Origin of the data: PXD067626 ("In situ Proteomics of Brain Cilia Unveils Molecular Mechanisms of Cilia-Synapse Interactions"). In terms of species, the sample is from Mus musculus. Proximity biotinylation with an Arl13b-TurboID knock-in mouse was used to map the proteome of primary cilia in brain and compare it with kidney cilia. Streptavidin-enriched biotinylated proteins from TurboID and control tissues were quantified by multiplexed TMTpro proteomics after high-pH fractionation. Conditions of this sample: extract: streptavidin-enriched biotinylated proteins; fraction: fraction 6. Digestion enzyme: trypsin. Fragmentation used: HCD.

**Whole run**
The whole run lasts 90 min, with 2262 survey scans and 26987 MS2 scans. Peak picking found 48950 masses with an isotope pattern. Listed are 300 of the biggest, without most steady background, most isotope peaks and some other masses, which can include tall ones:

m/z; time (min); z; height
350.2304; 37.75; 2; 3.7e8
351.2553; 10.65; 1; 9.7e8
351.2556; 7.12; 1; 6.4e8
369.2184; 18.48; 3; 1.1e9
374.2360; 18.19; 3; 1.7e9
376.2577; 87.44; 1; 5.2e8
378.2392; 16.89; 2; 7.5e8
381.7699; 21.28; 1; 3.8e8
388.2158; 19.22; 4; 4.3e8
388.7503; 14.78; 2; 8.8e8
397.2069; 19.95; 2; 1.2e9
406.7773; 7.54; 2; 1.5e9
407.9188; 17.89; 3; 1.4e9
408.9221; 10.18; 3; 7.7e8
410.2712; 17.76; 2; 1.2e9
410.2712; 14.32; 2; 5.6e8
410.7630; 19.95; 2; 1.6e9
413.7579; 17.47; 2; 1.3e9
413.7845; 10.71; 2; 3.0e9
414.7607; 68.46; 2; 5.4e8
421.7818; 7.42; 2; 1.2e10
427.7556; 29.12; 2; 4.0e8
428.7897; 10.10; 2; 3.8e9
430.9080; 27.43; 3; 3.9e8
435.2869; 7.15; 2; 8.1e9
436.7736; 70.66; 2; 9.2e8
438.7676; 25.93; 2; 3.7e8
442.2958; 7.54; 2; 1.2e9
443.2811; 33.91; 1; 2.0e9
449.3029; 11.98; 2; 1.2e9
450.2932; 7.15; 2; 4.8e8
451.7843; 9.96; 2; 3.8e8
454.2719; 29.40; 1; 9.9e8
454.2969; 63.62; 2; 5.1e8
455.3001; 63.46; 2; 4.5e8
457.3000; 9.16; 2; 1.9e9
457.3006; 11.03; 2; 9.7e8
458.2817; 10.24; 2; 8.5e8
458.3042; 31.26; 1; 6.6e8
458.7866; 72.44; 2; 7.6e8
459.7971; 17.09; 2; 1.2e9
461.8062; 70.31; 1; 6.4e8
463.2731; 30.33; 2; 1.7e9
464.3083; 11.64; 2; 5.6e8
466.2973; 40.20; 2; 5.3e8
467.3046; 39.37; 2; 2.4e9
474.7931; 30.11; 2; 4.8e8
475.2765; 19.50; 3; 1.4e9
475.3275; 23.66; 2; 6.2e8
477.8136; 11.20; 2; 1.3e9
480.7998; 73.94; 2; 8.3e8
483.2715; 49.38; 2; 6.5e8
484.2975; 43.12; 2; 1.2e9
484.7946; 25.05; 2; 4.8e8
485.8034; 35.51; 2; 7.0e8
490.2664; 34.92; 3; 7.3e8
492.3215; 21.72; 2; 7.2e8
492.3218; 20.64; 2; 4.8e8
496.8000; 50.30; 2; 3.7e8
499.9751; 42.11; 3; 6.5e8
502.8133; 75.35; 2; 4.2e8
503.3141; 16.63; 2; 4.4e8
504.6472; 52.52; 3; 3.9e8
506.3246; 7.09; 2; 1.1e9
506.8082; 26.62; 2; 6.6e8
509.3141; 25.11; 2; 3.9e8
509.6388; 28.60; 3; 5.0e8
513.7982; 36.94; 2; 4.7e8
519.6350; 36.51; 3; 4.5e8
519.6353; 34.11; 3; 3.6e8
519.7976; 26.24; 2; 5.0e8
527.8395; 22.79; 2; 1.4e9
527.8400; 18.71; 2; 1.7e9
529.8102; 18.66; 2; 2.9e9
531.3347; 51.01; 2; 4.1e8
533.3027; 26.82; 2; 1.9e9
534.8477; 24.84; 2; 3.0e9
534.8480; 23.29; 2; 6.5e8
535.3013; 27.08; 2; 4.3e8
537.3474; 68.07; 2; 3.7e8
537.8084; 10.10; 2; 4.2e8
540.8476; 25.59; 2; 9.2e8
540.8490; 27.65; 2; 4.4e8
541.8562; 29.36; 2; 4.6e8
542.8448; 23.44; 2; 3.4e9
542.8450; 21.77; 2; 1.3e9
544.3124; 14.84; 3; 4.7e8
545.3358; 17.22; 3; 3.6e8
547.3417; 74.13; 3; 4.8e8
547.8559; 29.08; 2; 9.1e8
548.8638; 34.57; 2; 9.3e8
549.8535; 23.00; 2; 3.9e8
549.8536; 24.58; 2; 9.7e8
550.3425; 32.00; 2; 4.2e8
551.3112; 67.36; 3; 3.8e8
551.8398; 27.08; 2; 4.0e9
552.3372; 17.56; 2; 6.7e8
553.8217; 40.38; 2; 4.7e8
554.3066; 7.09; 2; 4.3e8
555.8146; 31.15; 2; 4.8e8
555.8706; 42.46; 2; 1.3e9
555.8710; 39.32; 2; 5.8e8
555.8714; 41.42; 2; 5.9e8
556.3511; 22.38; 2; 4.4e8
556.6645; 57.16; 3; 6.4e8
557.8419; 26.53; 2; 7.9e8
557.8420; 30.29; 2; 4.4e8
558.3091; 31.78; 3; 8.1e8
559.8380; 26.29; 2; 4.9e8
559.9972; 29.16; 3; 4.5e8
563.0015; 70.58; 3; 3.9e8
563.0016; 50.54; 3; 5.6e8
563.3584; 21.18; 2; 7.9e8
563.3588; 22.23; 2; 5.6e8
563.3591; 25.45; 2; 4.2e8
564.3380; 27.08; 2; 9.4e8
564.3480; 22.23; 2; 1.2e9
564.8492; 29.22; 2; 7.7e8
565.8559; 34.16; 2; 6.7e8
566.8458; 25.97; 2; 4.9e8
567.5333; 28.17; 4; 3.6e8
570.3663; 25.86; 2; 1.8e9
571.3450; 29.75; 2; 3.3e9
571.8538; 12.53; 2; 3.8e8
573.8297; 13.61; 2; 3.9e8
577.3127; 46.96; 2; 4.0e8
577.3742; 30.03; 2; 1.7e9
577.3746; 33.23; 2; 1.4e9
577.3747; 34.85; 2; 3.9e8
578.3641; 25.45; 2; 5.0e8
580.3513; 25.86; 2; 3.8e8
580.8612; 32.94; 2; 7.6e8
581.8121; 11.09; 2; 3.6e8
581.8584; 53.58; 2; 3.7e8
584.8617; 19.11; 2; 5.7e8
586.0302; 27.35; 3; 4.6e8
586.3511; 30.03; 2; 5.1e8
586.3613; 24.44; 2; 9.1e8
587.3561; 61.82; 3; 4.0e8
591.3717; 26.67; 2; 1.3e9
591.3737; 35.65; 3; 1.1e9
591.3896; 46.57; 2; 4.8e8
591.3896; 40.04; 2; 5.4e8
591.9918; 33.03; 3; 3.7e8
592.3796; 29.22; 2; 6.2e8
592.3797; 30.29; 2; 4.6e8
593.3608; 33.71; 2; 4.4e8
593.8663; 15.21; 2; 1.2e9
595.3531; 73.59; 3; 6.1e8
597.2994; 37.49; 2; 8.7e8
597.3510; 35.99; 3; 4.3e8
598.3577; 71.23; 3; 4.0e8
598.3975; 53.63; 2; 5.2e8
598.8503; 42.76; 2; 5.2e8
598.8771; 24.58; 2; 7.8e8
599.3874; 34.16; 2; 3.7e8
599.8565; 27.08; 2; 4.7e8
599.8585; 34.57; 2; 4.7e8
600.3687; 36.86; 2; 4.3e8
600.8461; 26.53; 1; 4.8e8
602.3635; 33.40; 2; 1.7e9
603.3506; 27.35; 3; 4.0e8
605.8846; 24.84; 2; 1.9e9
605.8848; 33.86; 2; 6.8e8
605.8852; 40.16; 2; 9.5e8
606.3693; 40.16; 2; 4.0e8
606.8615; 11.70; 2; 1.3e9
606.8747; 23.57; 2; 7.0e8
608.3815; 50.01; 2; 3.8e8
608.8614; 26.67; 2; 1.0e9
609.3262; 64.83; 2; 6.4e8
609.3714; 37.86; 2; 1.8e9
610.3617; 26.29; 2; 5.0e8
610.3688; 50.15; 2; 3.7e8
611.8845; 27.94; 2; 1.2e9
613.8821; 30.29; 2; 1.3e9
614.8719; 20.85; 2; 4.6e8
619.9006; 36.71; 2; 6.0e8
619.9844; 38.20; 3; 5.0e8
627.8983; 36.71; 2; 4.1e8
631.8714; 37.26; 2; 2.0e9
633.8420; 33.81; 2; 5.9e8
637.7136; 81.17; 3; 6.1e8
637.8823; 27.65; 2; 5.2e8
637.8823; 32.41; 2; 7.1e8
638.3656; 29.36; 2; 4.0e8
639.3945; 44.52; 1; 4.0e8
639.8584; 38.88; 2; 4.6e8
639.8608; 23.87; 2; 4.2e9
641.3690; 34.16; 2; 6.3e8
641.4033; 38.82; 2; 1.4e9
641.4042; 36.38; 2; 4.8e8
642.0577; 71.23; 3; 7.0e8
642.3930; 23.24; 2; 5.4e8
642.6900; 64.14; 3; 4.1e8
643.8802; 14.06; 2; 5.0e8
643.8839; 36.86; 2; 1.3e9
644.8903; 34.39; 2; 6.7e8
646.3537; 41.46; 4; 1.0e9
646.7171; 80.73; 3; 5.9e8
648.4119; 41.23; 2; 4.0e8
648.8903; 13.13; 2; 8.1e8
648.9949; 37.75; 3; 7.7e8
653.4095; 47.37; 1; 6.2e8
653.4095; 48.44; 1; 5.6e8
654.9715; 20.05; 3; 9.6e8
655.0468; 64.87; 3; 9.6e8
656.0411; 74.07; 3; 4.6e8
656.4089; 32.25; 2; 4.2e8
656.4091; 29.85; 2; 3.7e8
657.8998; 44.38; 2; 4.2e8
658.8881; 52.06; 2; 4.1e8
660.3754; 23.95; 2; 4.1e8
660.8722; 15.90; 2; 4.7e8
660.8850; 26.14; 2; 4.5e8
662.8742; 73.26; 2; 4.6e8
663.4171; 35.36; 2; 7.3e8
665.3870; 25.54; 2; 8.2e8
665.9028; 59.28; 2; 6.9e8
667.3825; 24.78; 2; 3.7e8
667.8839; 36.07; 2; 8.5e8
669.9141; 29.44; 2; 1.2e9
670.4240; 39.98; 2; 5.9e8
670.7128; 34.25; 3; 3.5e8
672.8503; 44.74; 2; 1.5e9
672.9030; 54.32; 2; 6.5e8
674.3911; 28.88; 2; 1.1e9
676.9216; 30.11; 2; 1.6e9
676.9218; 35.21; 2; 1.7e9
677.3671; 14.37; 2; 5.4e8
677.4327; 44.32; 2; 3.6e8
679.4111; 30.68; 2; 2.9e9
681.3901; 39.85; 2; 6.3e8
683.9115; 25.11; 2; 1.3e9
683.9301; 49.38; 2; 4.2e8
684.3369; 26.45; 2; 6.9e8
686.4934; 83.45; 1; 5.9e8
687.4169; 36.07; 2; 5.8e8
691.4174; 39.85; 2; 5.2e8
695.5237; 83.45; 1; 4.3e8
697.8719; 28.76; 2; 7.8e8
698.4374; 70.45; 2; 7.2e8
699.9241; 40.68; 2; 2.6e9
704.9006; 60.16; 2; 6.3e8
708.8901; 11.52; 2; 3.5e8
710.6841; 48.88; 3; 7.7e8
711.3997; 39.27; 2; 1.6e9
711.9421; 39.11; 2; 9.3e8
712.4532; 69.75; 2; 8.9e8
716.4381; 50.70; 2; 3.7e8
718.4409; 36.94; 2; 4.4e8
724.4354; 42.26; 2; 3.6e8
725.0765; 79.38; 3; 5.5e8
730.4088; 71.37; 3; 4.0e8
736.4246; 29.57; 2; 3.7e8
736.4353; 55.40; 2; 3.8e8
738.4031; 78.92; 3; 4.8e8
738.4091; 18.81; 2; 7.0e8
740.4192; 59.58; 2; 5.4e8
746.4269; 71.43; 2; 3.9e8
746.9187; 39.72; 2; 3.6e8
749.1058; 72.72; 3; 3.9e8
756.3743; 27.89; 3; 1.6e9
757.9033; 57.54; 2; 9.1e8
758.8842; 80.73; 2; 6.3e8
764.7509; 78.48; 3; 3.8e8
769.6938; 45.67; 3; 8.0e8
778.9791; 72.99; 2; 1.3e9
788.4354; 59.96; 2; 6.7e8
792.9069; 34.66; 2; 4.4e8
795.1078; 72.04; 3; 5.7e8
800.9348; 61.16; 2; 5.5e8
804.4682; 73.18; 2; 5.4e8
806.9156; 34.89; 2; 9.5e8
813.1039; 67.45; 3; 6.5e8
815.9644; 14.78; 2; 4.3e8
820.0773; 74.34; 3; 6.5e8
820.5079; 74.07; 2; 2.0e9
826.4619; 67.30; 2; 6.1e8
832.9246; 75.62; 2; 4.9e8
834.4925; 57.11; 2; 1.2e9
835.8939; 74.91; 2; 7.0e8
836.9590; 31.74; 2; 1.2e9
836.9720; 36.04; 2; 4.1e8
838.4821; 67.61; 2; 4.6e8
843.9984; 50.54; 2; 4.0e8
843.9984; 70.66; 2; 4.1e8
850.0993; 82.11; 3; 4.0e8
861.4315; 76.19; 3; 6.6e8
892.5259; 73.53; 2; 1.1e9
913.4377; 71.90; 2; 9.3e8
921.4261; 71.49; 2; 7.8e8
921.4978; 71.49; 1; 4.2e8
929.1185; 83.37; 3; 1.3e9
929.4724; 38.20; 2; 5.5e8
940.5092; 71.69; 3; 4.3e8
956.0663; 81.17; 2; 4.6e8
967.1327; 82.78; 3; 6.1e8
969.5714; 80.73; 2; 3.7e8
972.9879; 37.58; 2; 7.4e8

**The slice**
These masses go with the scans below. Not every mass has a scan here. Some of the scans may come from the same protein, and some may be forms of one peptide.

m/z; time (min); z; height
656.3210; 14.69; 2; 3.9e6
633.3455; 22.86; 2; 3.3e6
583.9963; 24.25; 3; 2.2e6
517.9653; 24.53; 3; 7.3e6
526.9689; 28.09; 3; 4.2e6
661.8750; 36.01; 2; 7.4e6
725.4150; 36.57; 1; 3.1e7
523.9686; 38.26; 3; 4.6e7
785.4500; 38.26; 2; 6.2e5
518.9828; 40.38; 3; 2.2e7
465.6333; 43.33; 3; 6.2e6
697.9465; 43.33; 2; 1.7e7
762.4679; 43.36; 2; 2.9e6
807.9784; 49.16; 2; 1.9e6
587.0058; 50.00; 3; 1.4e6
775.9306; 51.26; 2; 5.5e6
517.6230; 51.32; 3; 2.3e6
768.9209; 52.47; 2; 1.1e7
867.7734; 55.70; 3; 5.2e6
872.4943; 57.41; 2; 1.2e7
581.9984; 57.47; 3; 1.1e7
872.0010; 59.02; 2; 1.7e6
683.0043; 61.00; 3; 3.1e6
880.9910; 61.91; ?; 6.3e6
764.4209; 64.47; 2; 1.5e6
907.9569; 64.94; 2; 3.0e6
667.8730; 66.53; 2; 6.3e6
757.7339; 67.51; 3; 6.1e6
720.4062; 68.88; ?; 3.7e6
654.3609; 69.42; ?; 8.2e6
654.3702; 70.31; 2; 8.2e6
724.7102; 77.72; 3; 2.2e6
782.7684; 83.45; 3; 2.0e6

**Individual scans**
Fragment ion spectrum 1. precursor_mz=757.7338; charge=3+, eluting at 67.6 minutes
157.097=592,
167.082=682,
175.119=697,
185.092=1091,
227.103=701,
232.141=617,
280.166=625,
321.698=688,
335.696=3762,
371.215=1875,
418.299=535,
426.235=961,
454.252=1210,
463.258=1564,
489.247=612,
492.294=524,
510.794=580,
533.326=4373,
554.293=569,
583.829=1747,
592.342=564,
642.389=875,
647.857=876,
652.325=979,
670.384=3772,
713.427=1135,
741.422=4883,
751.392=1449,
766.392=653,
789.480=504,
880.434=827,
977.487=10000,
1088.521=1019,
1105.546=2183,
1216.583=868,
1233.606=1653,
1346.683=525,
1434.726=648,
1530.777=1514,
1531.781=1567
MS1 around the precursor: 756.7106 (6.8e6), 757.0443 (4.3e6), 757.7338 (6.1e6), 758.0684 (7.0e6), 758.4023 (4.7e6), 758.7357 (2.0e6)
Annotated peaks: 977.487 -> y8, 741.422 -> b4, 533.326 -> b2, 670.384 -> b3, 335.696 -> b3^2, 1105.546 -> y9, 371.215 -> b4^2, 583.829 -> b8^2, 1233.606 -> y10, 1531.781 -> y13+i, 463.258 -> b6^2, 1530.777 -> y13, 751.392 -> y6, 454.252 -> b6-H2O^2, 713.427 -> a4, 185.092 -> internal-PS, 1088.521 -> y9-NH3, 652.325 -> y5, 426.235 -> internal-PSLQ, 647.857 -> b9^2, 642.389 -> a3, 1216.583 -> y10-NH3, 880.434 -> y7, 227.103 -> internal-PE, 175.119 -> y1, 167.082 -> internal-PS-H2O, 232.141 -> y2, 489.247 -> y8^2, 157.097 -> internal-PS-CO, 510.794 -> b7-H2O^2, 554.293 -> internal-PSLQQ, 418.299 -> b1, 1346.683 -> y11, 492.294 -> y4
Top hit: [TMTpro]-LDHAPSLQQPEVC[Carbamidomethyl]FIGR [almost certain, 99%]

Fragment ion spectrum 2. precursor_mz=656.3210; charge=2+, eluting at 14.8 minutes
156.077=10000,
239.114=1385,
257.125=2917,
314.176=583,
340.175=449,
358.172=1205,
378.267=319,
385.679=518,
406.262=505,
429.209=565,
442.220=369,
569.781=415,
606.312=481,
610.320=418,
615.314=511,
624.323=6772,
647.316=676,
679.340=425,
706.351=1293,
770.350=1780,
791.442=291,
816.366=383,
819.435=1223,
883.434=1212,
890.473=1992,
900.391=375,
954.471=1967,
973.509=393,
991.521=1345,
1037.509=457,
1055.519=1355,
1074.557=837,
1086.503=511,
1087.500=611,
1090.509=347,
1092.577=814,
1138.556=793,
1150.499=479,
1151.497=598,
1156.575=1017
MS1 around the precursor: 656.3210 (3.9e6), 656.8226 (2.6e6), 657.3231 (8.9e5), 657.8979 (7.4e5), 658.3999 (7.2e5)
Annotated peaks: 156.077 -> y1, 624.323 -> parent-CH4SO^2, 257.125 -> y2, 890.473 -> b6-CH4SO, 954.471 -> b6, 770.350 -> b4, 239.114 -> y2-H2O, 1055.519 -> b7, 991.521 -> b7-CH4SO, 706.351 -> b4-CH4SO, 819.435 -> b5-CH4SO, 883.434 -> b5, 358.172 -> y3, 1156.575 -> b8, 1138.556 -> b8-H2O, 647.316 -> parent-H2O^2, 429.209 -> y4, 406.262 -> b1, 1037.509 -> b7-H2O, 610.320 -> b3, 378.267 -> a1
Top hit: [TMTpro]-TM[Oxidation]GC[Carbamidomethyl]LATTH [almost certain, 99%]

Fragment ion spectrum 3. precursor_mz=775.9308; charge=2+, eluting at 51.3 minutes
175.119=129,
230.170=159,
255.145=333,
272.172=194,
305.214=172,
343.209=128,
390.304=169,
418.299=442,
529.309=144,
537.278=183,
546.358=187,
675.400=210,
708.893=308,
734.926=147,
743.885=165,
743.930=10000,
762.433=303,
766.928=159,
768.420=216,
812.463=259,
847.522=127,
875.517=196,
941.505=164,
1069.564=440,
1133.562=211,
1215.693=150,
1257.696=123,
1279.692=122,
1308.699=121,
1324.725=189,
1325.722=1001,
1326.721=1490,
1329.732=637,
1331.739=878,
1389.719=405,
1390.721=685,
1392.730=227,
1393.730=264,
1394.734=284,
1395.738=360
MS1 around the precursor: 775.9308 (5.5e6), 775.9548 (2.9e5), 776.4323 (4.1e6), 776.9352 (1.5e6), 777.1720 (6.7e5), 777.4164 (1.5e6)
Annotated peaks: 743.930 -> parent-CH4SO^2, 418.299 -> b1, 1069.564 -> y10-CH4SO, 255.145 -> y2-NH3, 762.433 -> b4, 812.463 -> y8-CH4SO, 1133.562 -> y10, 675.400 -> b3, 875.517 -> b5, 272.172 -> y2, 546.358 -> b2, 305.214 -> cleaved tag, 390.304 -> a1, 941.505 -> y9-CH4SO, 766.928 -> parent-H2O^2, 1215.693 -> b9-CH4SO, 529.309 -> y5, 175.119 -> y1, 343.209 -> y3, 847.522 -> a5, 1279.692 -> b9
Top hit: [TMTpro]-LQESLM[Oxidation]SVAPR [highly likely, 90%]

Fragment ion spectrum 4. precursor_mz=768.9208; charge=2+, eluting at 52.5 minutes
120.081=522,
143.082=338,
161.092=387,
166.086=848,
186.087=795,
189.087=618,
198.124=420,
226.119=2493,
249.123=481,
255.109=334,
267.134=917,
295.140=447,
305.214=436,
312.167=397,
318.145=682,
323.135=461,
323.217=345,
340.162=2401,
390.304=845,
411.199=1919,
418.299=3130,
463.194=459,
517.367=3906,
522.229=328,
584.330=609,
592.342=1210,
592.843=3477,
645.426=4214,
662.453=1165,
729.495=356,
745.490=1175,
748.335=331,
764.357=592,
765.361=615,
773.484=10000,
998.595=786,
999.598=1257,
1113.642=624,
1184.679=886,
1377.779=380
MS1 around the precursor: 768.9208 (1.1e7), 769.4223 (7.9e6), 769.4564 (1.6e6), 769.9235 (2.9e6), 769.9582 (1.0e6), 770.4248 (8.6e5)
Annotated peaks: 773.484 -> b4, 645.426 -> b3, 517.367 -> b2, 418.299 -> b1, 226.119 -> internal-QP, 340.162 -> internal-PQN, 411.199 -> internal-PQNA, 745.490 -> a4, 267.134 -> y2, 166.086 -> y1, 390.304 -> a1, 186.087 -> internal-NA, 998.595 -> b6, 189.087 -> internal-ST, 764.357 -> y7, 120.081 -> F immonium, 249.123 -> y2-H2O, 305.214 -> cleaved tag, 198.124 -> internal-QP-CO, 161.092 -> internal-ST-CO
Top hit: [TMTpro]-LVQQPQNASTF [almost certain, 99%]

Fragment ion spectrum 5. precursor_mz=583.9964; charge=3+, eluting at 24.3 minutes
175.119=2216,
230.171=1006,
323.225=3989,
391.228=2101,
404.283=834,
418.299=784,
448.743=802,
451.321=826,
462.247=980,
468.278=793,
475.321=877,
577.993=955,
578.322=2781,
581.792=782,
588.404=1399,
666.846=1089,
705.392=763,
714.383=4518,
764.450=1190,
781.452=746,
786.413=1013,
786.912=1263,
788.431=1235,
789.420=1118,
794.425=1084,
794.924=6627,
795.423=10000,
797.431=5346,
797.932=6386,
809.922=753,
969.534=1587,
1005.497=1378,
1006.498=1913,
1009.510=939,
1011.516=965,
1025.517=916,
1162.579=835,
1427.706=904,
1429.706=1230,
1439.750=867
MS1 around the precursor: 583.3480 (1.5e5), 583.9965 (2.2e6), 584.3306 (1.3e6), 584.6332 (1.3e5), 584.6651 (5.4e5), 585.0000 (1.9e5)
Annotated peaks: -
Top hit: none found

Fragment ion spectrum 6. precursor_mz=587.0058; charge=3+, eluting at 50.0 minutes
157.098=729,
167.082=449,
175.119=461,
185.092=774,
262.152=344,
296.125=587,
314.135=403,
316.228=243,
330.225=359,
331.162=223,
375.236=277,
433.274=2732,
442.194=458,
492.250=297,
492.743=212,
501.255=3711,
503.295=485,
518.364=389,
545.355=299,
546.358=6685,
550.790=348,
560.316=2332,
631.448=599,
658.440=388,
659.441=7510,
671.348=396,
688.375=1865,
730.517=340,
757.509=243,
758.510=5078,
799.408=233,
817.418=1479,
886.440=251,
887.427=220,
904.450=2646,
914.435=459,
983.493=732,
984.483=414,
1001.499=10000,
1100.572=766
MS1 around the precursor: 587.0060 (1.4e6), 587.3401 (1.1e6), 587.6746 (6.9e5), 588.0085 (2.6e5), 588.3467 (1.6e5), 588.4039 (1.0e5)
Annotated peaks: 1001.499 -> y10, 659.441 -> b3, 546.358 -> b2, 758.510 -> b4, 501.255 -> y10^2, 433.274 -> b1, 904.450 -> y9, 560.316 -> y6, 688.375 -> y7, 817.418 -> y8, 185.092 -> internal-PS, 1100.572 -> y11, 983.493 -> y10-H2O, 157.098 -> internal-PS-CO, 631.448 -> a3, 296.125 -> internal-PSE-H2O, 503.295 -> y5, 175.119 -> y1, 442.194 -> internal-PSEQ, 167.082 -> internal-PS-H2O, 984.483 -> y10-NH3, 314.135 -> internal-PSE, 671.348 -> y7-NH3, 518.364 -> a2, 550.790 -> y11^2, 262.152 -> y2, 730.517 -> a4, 492.250 -> y10-H2O^2, 375.236 -> y3, 886.440 -> y9-H2O, 799.408 -> y8-H2O, 887.427 -> y9-NH3, 492.743 -> y10-NH3^2
Top hit: [TMTpro]-QLIVPSEQGGALSR [almost certain, 99%]

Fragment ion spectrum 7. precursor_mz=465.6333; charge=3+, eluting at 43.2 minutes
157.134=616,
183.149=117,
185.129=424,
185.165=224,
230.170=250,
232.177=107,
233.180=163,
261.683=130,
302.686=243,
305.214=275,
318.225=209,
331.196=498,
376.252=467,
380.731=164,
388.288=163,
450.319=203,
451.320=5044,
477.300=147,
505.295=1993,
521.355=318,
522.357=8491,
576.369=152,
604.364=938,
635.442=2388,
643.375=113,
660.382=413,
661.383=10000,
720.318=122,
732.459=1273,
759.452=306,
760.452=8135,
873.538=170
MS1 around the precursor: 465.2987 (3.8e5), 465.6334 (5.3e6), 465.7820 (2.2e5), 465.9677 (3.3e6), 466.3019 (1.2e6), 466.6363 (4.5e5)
Annotated peaks: 661.383 -> b4, 522.357 -> y2, 760.452 -> b5, 451.320 -> y1, 635.442 -> y3, 505.295 -> b2, 732.459 -> a5, 604.364 -> b3, 157.134 -> internal-IA-CO, 376.252 -> b1, 185.129 -> internal-IA, 305.214 -> cleaved tag, 318.225 -> y3^2, 873.538 -> b6, 576.369 -> a3, 477.300 -> a2, 261.683 -> y2^2, 643.375 -> b4-H2O
Top hit: [TMTpro]-AEVGVIAK[TMTpro] [almost certain, 99%]

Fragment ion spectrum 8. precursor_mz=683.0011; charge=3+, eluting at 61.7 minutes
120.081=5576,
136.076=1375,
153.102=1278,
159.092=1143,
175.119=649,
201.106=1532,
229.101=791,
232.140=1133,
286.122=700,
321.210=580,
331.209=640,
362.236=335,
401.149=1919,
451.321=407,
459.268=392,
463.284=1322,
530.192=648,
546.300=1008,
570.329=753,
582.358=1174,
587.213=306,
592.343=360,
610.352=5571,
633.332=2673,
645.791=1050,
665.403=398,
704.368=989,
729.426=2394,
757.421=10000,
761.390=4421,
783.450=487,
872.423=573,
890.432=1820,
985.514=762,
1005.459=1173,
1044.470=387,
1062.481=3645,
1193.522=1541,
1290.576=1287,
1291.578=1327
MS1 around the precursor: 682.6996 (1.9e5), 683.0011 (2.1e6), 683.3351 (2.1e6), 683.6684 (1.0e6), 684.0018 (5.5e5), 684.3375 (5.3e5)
Annotated peaks: 757.421 -> b4, 120.081 -> F immonium, 610.352 -> b3, 761.390 -> y8, 1062.481 -> y11, 633.332 -> y6, 729.426 -> a4, 401.149 -> internal-PMGD, 890.432 -> y9, 1193.522 -> y12, 201.106 -> internal-PM-CO, 1291.578 -> y13+i, 463.284 -> b2, 1290.576 -> y13, 582.358 -> a3, 1005.459 -> y10, 232.140 -> y2, 645.791 -> y13^2, 546.300 -> y5, 704.368 -> y7, 229.101 -> internal-PM, 985.514 -> b6, 286.122 -> internal-PMG, 175.119 -> y1, 530.192 -> internal-PMGDE, 331.209 -> y3, 872.423 -> y9-H2O, 459.268 -> y4, 1044.470 -> y11-H2O, 592.343 -> b3-H2O, 362.236 -> b1, 587.213 -> internal-PMGDEG
Top hit: [TMTpro]-GTFFPMGDEGASSQVGR [almost certain, 99%]

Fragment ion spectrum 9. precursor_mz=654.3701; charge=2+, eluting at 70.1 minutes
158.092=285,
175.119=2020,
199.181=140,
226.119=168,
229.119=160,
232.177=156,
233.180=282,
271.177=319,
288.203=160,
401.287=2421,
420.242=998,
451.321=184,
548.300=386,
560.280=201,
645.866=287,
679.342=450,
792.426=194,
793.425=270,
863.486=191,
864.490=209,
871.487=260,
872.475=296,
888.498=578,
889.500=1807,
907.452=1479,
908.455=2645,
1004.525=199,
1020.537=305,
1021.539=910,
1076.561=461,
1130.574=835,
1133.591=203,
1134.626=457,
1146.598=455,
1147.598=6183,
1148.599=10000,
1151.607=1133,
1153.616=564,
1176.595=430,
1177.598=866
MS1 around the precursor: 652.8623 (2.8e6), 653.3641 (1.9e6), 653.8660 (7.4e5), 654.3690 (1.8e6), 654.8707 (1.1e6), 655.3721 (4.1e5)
Annotated peaks: 401.287 -> y3, 175.119 -> y1, 907.452 -> b5, 420.242 -> b1, 888.498 -> y7, 679.342 -> b3, 548.300 -> b2, 271.177 -> y2-NH3, 1020.537 -> b6, 158.092 -> y1-NH3, 792.426 -> b4, 288.203 -> y2
Top hit: [TMTpro]-DQMLDLLR [about even, 50%] / [TMTpro]-DQMIDLLR [about even, 50%]

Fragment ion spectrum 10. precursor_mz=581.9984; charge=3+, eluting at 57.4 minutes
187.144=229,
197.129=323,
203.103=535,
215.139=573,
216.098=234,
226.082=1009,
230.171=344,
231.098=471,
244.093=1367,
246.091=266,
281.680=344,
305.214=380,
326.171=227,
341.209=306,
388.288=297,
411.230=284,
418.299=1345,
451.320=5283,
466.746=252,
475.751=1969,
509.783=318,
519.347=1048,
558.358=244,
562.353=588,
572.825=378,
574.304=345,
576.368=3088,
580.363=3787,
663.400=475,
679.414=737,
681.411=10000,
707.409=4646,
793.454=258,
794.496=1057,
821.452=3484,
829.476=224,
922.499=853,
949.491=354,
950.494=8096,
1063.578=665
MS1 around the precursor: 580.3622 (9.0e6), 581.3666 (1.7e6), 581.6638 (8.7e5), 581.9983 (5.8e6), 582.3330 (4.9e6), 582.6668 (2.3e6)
Annotated peaks: 681.411 -> y3, 950.494 -> b6, 451.320 -> y1, 707.409 -> b4, 580.363 -> y2, 821.452 -> b5, 576.368 -> b3, 244.093 -> internal-NE, 418.299 -> b1, 794.496 -> y4, 519.347 -> b2, 226.082 -> internal-NE-H2O, 922.499 -> a6, 679.414 -> a4, 1063.578 -> b7, 562.353 -> y2-H2O, 215.139 -> internal-IT, 203.103 -> internal-TE-CO, 663.400 -> y3-H2O, 231.098 -> internal-TE, 305.214 -> cleaved tag, 281.680 -> y2-H2O^2, 197.129 -> internal-IT-H2O, 341.209 -> y3^2, 246.091 -> internal-MN, 793.454 -> a5, 558.358 -> b3-H2O, 216.098 -> internal-NE-CO, 187.144 -> internal-IT-CO
Top hit: [TMTpro]-LTGMNEITEK[TMTpro] [almost certain, 99%]

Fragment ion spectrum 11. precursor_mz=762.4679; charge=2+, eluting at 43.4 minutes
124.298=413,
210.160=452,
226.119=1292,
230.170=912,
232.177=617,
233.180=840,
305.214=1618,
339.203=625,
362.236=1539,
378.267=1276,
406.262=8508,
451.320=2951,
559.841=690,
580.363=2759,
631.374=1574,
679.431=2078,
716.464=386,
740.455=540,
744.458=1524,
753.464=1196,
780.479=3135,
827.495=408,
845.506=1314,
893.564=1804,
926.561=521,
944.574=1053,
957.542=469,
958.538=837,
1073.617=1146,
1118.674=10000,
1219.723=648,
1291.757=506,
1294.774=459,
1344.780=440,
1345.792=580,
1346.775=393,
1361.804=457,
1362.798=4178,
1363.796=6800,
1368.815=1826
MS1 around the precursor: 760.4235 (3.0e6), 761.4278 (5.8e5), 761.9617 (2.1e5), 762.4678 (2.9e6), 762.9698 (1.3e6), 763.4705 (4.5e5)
Annotated peaks: 1118.674 -> y7, 406.262 -> b1, 780.479 -> y4, 451.320 -> y1, 580.363 -> y2, 679.431 -> y3, 893.564 -> y5, 305.214 -> cleaved tag, 631.374 -> b3, 744.458 -> b4, 845.506 -> b5, 226.119 -> internal-PQ, 378.267 -> a1, 753.464 -> parent-H2O^2, 1073.617 -> b7, 944.574 -> b6, 559.841 -> y7^2, 339.203 -> internal-PQL, 926.561 -> b6-H2O, 827.495 -> b5-H2O, 716.464 -> a4
Top hit: [TMTpro]-TPQLTVEK[TMTpro] [almost certain, 99%]

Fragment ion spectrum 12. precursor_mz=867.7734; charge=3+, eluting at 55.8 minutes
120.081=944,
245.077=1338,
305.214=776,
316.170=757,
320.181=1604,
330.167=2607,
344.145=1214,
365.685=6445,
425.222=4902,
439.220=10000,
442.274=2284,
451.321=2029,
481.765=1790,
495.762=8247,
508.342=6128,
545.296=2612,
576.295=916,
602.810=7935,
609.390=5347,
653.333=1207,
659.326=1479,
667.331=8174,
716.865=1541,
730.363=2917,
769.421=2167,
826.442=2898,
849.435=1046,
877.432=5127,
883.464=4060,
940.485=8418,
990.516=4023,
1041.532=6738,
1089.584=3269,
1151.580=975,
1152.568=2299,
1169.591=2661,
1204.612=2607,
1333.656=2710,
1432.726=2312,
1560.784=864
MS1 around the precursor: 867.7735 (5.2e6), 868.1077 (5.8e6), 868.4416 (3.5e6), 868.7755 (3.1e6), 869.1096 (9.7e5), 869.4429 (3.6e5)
Annotated peaks: 439.220 -> b5^2, 940.485 -> y7, 495.762 -> b6^2, 667.331 -> b9^2, 602.810 -> b8^2, 1041.532 -> y8, 365.685 -> b4^2, 508.342 -> y2, 609.390 -> y3, 877.432 -> b5, 883.464 -> y6, 990.516 -> b6, 1089.584 -> b7, 730.363 -> b4, 826.442 -> y5, 1333.656 -> b9, 1169.591 -> y9, 545.296 -> b7^2, 330.167 -> b3^2, 1204.612 -> b8, 1432.726 -> b10, 1152.568 -> y9-NH3, 442.274 -> b1, 769.421 -> y4, 451.321 -> y1, 716.865 -> b10^2, 659.326 -> b3, 245.077 -> internal-DE, 344.145 -> internal-VDE, 849.435 -> a5, 1151.580 -> y9-H2O, 120.081 -> F immonium, 576.295 -> y9-H2O^2, 1560.784 -> b11, 305.214 -> cleaved tag
Top hit: [TMTpro]-HGC[Carbamidomethyl]AFLVDEVQTGGGC[Carbamidomethyl]TGK[TMTpro] [almost certain, 99%]

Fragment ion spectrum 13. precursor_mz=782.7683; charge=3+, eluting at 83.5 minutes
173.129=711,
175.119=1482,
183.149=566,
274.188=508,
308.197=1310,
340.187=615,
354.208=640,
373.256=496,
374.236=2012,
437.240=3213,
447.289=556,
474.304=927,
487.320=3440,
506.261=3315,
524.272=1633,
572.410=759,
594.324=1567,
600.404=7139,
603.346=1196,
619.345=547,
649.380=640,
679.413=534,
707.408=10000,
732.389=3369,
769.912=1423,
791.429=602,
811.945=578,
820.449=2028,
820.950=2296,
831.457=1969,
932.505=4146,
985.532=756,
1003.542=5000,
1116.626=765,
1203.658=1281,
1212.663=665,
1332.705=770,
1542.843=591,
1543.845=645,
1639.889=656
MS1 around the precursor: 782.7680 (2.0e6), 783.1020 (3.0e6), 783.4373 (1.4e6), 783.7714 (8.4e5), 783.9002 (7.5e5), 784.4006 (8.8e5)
Annotated peaks: -
Top hit: unassigned

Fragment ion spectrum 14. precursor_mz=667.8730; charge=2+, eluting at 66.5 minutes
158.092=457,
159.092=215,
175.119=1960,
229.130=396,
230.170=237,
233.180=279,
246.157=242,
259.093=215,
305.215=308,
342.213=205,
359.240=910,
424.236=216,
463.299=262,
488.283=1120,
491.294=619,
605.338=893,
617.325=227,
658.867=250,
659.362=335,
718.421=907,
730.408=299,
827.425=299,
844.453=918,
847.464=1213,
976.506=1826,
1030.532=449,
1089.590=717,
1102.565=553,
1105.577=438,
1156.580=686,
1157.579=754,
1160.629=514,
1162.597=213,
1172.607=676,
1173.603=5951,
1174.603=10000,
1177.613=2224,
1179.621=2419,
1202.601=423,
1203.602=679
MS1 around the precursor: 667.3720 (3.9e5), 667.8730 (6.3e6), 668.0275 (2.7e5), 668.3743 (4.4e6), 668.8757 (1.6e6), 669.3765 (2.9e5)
Annotated peaks: 175.119 -> y1, 976.506 -> b5, 847.464 -> b4, 488.283 -> y4, 844.453 -> y7, 359.240 -> y3, 718.421 -> b3, 605.338 -> b2, 1089.590 -> b6, 491.294 -> b1, 1160.629 -> b7, 158.092 -> y1-NH3, 229.130 -> y2-NH3, 659.362 -> parent-NH3^2, 305.215 -> cleaved tag, 827.425 -> y7-NH3, 730.408 -> y6, 463.299 -> a1, 658.867 -> parent-H2O^2, 246.157 -> y2, 617.325 -> y5, 159.092 -> W immonium, 342.213 -> y3-NH3
Top hit: [TMTpro]-WNIEELAR [almost certain, 99%]

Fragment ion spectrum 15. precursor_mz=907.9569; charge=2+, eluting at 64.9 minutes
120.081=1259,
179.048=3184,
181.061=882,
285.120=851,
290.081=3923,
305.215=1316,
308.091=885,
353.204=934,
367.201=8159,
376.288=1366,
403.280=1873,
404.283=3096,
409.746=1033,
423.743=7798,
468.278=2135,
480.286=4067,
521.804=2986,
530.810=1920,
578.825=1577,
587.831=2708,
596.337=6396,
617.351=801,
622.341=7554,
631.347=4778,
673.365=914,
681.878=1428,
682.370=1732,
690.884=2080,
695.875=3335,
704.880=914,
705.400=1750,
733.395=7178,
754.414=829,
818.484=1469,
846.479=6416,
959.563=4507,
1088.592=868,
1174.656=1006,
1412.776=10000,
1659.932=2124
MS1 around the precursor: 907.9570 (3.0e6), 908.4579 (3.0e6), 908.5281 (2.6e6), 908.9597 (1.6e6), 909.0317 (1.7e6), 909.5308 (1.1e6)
Annotated peaks: 622.341 -> b8-H2O^2, 733.395 -> b3, 846.479 -> b4, 596.337 -> b2, 631.347 -> b8^2, 959.563 -> b5, 290.081 -> y2-H2O, 695.875 -> b9-H2O^2, 179.048 -> y1, 521.804 -> b6-H2O^2, 587.831 -> b7^2, 468.278 -> b1, 530.810 -> b6^2, 705.400 -> a3, 578.825 -> b7-H2O^2, 818.484 -> a4, 305.215 -> cleaved tag, 120.081 -> F immonium, 1174.656 -> b7, 704.880 -> b9^2, 308.091 -> y2, 754.414 -> b10^2
Top hit: [TMTpro]-YQHLITNSFVEC[Carbamidomethyl] [almost certain, 99%]

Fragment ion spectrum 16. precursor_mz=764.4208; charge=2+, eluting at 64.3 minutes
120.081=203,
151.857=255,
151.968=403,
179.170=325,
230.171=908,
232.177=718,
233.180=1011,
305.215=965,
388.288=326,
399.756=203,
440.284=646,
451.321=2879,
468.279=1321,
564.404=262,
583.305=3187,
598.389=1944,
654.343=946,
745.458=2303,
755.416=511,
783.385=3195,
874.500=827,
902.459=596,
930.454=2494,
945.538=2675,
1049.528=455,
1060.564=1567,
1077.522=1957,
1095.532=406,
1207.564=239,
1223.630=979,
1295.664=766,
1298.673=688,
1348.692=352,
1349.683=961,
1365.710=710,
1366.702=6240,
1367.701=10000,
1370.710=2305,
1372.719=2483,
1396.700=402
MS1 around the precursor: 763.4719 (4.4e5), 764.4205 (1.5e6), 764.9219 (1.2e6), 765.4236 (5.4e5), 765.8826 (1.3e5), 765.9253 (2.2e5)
Annotated peaks: 783.385 -> b4, 583.305 -> b2, 451.321 -> y1, 945.538 -> y5, 930.454 -> b5, 745.458 -> y3, 1077.522 -> b6, 598.389 -> y2, 1060.564 -> y6, 468.279 -> b1, 305.215 -> cleaved tag, 654.343 -> b3, 874.500 -> y4, 440.284 -> a1, 902.459 -> a5, 755.416 -> parent-H2O^2, 1049.528 -> a6, 120.081 -> F immonium
Top hit: [TMTpro]-YDAEFFK[TMTpro] [almost certain, 99%]

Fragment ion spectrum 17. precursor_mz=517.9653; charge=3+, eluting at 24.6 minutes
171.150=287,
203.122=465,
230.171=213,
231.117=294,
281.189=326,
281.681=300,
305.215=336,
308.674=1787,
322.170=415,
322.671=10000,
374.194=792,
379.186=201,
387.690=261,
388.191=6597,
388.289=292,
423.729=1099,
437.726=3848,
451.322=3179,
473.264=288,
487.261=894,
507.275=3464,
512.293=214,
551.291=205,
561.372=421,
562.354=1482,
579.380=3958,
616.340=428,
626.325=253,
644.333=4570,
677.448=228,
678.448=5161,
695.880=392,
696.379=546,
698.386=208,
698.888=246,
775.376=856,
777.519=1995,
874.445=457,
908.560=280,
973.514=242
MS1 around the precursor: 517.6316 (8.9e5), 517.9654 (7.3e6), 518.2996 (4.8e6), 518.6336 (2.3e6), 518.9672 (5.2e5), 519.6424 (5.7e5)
Annotated peaks: 322.671 -> b3^2, 388.191 -> b4^2, 678.448 -> y3, 644.333 -> b3, 579.380 -> y2, 437.726 -> b5^2, 507.275 -> b2, 451.322 -> y1, 777.519 -> y4, 562.354 -> y2-NH3, 487.261 -> b6^2, 775.376 -> b4, 203.122 -> internal-MV-CO, 874.445 -> b5, 616.340 -> a3, 561.372 -> y2-H2O, 305.215 -> cleaved tag, 281.681 -> y2-NH3^2, 231.117 -> internal-MV, 908.560 -> y5, 626.325 -> b3-H2O, 973.514 -> b6, 512.293 -> parent-NH3^3, 551.291 -> b7^2, 379.186 -> b4-H2O^2
Top hit: [TMTpro]-SDHMVVQK[TMTpro] [almost certain, 99%]

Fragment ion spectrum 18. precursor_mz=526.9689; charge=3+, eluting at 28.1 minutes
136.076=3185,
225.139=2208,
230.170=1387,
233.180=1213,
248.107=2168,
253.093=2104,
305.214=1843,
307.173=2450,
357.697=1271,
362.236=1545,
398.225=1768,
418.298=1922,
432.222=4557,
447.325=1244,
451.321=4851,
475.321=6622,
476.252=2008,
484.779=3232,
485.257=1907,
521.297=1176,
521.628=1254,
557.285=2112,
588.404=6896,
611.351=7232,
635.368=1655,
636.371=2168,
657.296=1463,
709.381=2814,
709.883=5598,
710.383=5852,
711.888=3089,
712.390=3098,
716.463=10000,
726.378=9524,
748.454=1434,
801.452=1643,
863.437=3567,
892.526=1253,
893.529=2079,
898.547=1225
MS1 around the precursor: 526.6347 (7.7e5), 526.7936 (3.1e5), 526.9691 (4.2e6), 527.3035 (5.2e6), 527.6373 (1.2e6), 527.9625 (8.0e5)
Annotated peaks: 716.463 -> b4, 726.378 -> y3, 611.351 -> y2, 588.404 -> b3, 475.321 -> b2, 451.321 -> y1, 432.222 -> y4^2, 863.437 -> y4, 484.779 -> b6^2, 253.093 -> internal-HD, 305.214 -> cleaved tag, 362.236 -> b1, 521.628 -> parent-NH3^3+i, 447.325 -> a2, 521.297 -> parent-NH3^3
Top hit: [TMTpro]-GLLQHDC[Carbamidomethyl]K[TMTpro] [almost certain, 99%]

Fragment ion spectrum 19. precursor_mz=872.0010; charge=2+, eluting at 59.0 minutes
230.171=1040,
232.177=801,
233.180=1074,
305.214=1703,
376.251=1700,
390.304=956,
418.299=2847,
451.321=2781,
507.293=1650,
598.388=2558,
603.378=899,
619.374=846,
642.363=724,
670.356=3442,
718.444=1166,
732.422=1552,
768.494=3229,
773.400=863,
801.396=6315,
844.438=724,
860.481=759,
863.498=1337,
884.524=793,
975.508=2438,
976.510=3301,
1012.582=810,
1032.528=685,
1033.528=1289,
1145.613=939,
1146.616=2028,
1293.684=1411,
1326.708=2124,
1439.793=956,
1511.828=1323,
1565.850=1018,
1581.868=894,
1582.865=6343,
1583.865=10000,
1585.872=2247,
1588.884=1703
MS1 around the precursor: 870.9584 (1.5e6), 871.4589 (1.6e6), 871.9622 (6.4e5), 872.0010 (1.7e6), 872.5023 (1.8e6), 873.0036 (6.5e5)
Annotated peaks: 768.494 -> y4, 418.299 -> b1, 451.321 -> y1, 598.388 -> y2, 975.508 -> b6, 305.214 -> cleaved tag, 732.422 -> b4, 390.304 -> a1, 1145.613 -> b8, 603.378 -> b3, 860.481 -> b5, 1032.528 -> b7
Top hit: [TMTpro]-LGQEQDGIFK[TMTpro] [almost certain, 99%]

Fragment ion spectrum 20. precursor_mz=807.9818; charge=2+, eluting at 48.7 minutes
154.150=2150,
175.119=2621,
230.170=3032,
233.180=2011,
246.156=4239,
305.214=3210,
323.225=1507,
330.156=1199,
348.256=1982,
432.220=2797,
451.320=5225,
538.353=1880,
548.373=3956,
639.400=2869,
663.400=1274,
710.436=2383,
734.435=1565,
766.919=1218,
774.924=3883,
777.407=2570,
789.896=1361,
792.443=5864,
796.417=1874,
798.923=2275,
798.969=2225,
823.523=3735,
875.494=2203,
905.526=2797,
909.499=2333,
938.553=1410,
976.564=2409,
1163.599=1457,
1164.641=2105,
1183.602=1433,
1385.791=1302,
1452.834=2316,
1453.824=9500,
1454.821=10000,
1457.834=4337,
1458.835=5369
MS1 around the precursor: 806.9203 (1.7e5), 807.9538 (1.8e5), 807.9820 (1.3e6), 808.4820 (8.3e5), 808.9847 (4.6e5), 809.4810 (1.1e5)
Annotated peaks: 792.443 -> b5, 451.320 -> y1, 823.523 -> y5, 305.214 -> cleaved tag, 639.400 -> y3, 905.526 -> b6, 976.564 -> b7, 710.436 -> y4, 798.969 -> parent-H2O^2, 1164.641 -> b9, 538.353 -> y2, 938.553 -> y6
Top hit: [TMTpro]-GTTLDLATSK[TMTpro] [almost certain, 99%]

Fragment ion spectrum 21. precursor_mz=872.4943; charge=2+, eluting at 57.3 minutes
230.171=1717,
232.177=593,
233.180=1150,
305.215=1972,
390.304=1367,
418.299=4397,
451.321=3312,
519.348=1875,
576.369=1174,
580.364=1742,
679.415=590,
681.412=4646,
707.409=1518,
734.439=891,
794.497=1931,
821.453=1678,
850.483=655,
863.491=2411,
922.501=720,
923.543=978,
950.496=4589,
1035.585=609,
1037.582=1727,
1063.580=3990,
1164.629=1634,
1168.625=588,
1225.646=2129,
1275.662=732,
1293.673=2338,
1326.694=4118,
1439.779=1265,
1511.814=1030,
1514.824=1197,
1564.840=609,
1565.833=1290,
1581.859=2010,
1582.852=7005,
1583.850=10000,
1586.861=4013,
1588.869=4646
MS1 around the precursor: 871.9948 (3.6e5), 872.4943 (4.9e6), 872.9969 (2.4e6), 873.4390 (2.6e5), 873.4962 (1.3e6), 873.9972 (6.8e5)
Same neutral mass as scan 10, in a different charge state and at about the same time. Shared peaks include scan 10's b4, b5, b6, b7, y1, y2, y3 and y4.
Annotated peaks: 681.412 -> y3, 950.496 -> b6, 418.299 -> b1, 1326.694 -> y9, 1063.580 -> b7, 451.321 -> y1, 863.491 -> parent-H2O^2, 1293.673 -> b9, 1225.646 -> y8, 305.215 -> cleaved tag, 794.497 -> y4, 519.348 -> b2, 580.364 -> y2, 1037.582 -> y6, 821.453 -> b5, 1164.629 -> b8, 707.409 -> b4, 390.304 -> a1, 576.369 -> b3, 923.543 -> y5, 1275.662 -> b9-H2O, 922.501 -> a6, 1035.585 -> a7, 679.415 -> a4, 1168.625 -> y7
Top hit: [TMTpro]-LTGMNEITEK[TMTpro] [almost certain, 99%]

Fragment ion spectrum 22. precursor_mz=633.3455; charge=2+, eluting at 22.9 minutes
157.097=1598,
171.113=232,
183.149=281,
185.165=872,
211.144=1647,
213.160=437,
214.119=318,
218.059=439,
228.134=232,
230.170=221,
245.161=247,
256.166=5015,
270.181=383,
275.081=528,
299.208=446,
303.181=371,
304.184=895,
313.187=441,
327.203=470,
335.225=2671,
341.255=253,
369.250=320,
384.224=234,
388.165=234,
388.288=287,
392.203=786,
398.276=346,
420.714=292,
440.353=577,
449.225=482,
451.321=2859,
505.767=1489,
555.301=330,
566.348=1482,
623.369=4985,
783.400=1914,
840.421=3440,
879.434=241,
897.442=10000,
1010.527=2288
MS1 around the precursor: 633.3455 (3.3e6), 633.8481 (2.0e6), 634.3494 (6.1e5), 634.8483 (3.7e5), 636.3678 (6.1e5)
Annotated peaks: 897.442 -> y6, 256.166 -> b3, 623.369 -> y3, 840.421 -> y5, 451.321 -> y1, 1010.527 -> y7, 783.400 -> y4, 157.097 -> b2, 505.767 -> y7^2, 566.348 -> y2, 185.165 -> internal-VL-CO, 275.081 -> internal-GGC[Carbamidomethyl], 449.225 -> y6^2, 327.203 -> internal-VLGG, 218.059 -> internal-GC[Carbamidomethyl], 213.160 -> internal-VL, 270.181 -> internal-VLG, 555.301 -> y8^2, 369.250 -> b4, 420.714 -> y5^2, 341.255 -> a4, 879.434 -> y6-H2O, 388.165 -> internal-LGGC[Carbamidomethyl], 228.134 -> internal-LGG, 171.113 -> internal-LG
Top hit: GVVLGGC[Carbamidomethyl]GDK[TMTpro] [almost certain, 99%]

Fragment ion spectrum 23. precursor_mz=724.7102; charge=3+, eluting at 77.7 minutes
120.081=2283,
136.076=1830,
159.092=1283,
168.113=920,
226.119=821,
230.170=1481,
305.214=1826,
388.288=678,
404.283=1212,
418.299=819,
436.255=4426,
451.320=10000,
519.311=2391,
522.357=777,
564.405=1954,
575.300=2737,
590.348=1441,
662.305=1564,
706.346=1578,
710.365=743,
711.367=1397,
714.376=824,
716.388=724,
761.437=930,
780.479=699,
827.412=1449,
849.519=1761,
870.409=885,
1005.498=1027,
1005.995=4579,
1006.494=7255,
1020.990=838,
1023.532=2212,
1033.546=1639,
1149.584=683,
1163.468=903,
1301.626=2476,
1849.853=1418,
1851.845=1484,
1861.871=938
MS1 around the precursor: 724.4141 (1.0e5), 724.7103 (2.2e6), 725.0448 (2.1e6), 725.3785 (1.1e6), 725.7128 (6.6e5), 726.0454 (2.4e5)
Annotated peaks: 451.320 -> y1, 575.300 -> y7^2, 519.311 -> b2, 120.081 -> F immonium, 1023.532 -> b6, 136.076 -> Y immonium, 305.214 -> cleaved tag, 849.519 -> y5, 706.346 -> y9^2, 827.412 -> y11^2, 404.283 -> b1, 761.437 -> b4, 1149.584 -> y7
Top hit: [TMTpro]-VDIEFDYDGPLMK[TMTpro] + a sodium ion in place of a proton (+21.982 Da) (site open) [highly likely, 90%]

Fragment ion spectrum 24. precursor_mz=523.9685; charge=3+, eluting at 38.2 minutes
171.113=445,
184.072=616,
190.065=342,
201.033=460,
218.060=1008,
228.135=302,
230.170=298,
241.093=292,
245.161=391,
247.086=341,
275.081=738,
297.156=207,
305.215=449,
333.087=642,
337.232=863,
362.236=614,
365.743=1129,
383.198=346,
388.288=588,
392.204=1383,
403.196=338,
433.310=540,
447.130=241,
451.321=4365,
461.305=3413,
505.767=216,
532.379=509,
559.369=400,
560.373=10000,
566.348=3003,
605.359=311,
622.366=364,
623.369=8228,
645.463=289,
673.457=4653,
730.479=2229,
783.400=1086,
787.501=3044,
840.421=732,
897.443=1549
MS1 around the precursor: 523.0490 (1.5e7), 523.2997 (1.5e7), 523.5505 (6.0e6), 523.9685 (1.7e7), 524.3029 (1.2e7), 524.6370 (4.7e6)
Against scan 22, this peptide measures about 304.21 Da heavier. Recurring here: that scan's y1, y2, y3, y4, y5, y6 and y7^2. Moved by the same mass: that scan's b2 to 461.305, b3 to 560.373, b4 to 673.457.
Annotated peaks: 560.373 -> b3, 623.369 -> y3, 673.457 -> b4, 451.321 -> y1, 461.305 -> b2, 787.501 -> b6, 566.348 -> y2, 730.479 -> b5, 897.443 -> y6, 392.204 -> y4^2, 783.400 -> y4, 218.060 -> internal-GC[Carbamidomethyl], 275.081 -> internal-GGC[Carbamidomethyl], 840.421 -> y5, 333.087 -> internal-C[Carbamidomethyl]GD, 362.236 -> b1, 433.310 -> a2, 532.379 -> a3, 305.215 -> cleaved tag, 171.113 -> internal-LG, 383.198 -> y4-H2O^2, 190.065 -> internal-GC[Carbamidomethyl]-CO, 605.359 -> y3-H2O, 228.135 -> internal-LGG, 645.463 -> a4, 505.767 -> y7^2
Top hit: [TMTpro]-GVVLGGC[Carbamidomethyl]GDK[TMTpro] [almost certain, 99%]

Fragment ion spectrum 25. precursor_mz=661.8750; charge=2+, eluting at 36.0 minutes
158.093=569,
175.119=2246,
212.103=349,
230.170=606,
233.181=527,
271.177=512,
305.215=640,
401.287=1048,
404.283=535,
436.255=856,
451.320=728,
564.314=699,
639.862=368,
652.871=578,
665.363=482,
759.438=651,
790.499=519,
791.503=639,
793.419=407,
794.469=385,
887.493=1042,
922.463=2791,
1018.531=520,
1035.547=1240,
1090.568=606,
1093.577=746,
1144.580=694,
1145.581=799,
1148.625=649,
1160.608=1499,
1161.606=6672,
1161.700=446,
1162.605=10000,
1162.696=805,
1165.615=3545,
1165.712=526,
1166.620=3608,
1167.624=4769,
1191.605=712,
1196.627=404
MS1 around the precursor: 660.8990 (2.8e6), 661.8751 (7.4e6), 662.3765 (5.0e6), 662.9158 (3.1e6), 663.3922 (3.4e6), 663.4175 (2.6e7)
Annotated peaks: 922.463 -> b5, 175.119 -> y1, 1035.547 -> b6, 401.287 -> y3, 887.493 -> y7, 436.255 -> b1, 564.314 -> b2, 759.438 -> y6, 1148.625 -> b7, 305.215 -> cleaved tag, 652.871 -> parent-H2O^2, 158.093 -> y1-NH3, 271.177 -> y2-NH3, 665.363 -> b3, 793.419 -> b4
Top hit: [TMTpro]-MQTQEILR [almost certain, 99%]

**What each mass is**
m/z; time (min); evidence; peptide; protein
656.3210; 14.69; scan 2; [TMTpro]-TM[Oxidation]GC[Carbamidomethyl]LATTH; Abat
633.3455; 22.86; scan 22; GVVLGGC[Carbamidomethyl]GDK[TMTpro]; Abat
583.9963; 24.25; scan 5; unlabelled; -
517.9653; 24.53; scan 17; [TMTpro]-SDHMVVQK[TMTpro]; Ap3b2
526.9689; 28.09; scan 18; [TMTpro]-GLLQHDC[Carbamidomethyl]K[TMTpro]; Acsl6
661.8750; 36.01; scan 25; [TMTpro]-MQTQEILR; Acsl6
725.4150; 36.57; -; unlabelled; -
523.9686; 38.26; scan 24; [TMTpro]-GVVLGGC[Carbamidomethyl]GDK[TMTpro]; Abat
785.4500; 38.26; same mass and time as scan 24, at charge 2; [TMTpro]-GVVLGGC[Carbamidomethyl]GDK[TMTpro]; Abat
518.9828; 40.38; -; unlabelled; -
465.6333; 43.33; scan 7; [TMTpro]-AEVGVIAK[TMTpro]; Ap3b2
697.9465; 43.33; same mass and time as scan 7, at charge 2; [TMTpro]-AEVGVIAK[TMTpro]; Ap3b2
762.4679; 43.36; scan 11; [TMTpro]-TPQLTVEK[TMTpro]; Nbas
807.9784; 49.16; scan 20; [TMTpro]-GTTLDLATSK[TMTpro]; Hdac6
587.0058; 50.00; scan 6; [TMTpro]-QLIVPSEQGGALSR; Ap3b2
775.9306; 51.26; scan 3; [TMTpro]-LQESLM[Oxidation]SVAPR; Abat
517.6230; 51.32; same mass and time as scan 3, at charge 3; [TMTpro]-LQESLM[Oxidation]SVAPR; Abat
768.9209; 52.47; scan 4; [TMTpro]-LVQQPQNASTF; Abat
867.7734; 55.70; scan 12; [TMTpro]-HGC[Carbamidomethyl]AFLVDEVQTGGGC[Carbamidomethyl]TGK[TMTpro]; Abat
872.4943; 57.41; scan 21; [TMTpro]-LTGMNEITEK[TMTpro]; Ap3b2
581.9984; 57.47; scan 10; [TMTpro]-LTGMNEITEK[TMTpro]; Ap3b2
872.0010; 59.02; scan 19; [TMTpro]-LGQEQDGIFK[TMTpro]; Nbas
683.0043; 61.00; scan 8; [TMTpro]-GTFFPMGDEGASSQVGR; Hdac6
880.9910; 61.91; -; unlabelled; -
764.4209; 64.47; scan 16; [TMTpro]-YDAEFFK[TMTpro]; Nbas
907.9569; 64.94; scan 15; [TMTpro]-YQHLITNSFVEC[Carbamidomethyl]; Arih1
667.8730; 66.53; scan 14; [TMTpro]-WNIEELAR; Nbas
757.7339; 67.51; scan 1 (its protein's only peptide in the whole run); [TMTpro]-LDHAPSLQQPEVC[Carbamidomethyl]FIGR; Gtpbp8 (rests on one peptide)
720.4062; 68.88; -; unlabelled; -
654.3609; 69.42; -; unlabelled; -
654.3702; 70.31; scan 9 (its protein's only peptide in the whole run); [TMTpro]-DQMLDLLR (I or L uncertain); Sipa1l3 (or a close relative) (rests on one peptide)
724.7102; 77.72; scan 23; [TMTpro]-VDIEFDYDGPLMK[TMTpro] plus a sodium ion in place of a proton (+21.982 Da), site not determined; Abat
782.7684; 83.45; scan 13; unlabelled; -

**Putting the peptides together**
- Scans 2, 3, 4, 12, 22, 23 and 24: 6 peptides of 4-aminobutyrate aminotransferase, mitochondrial (Abat, P61922). These scans cover residues 35-47, 115-125, 143-153, 221-229, 319-337 and 461-470 of its 500 residues.
- Scans 6, 7, 10, 17 and 21: 4 peptides of AP-3 complex subunit beta-2 (Ap3b2, Q9JME5). These scans cover residues 335-342, 584-597, 989-998 and 1007-1014 of its 1082 residues.
- Scans 8 and 20: 2 peptides of Protein deacetylase HDAC6 (Hdac6, Q9Z2V5). These scans cover residues 676-692 and 916-925 of its 1149 residues.
- Scans 11, 14, 16 and 19: 4 peptides of Neuroblastoma amplified sequence (Nbas, E9Q411). These scans cover residues 313-322, 711-717, 833-840 and 2310-2317 of its 2356 residues.
- Scans 18 and 25: 2 peptides of Long-chain-fatty-acid--CoA ligase 6 (Acsl6, Q91WC3). These scans cover residues 1-8 and 136-143 of its 697 residues.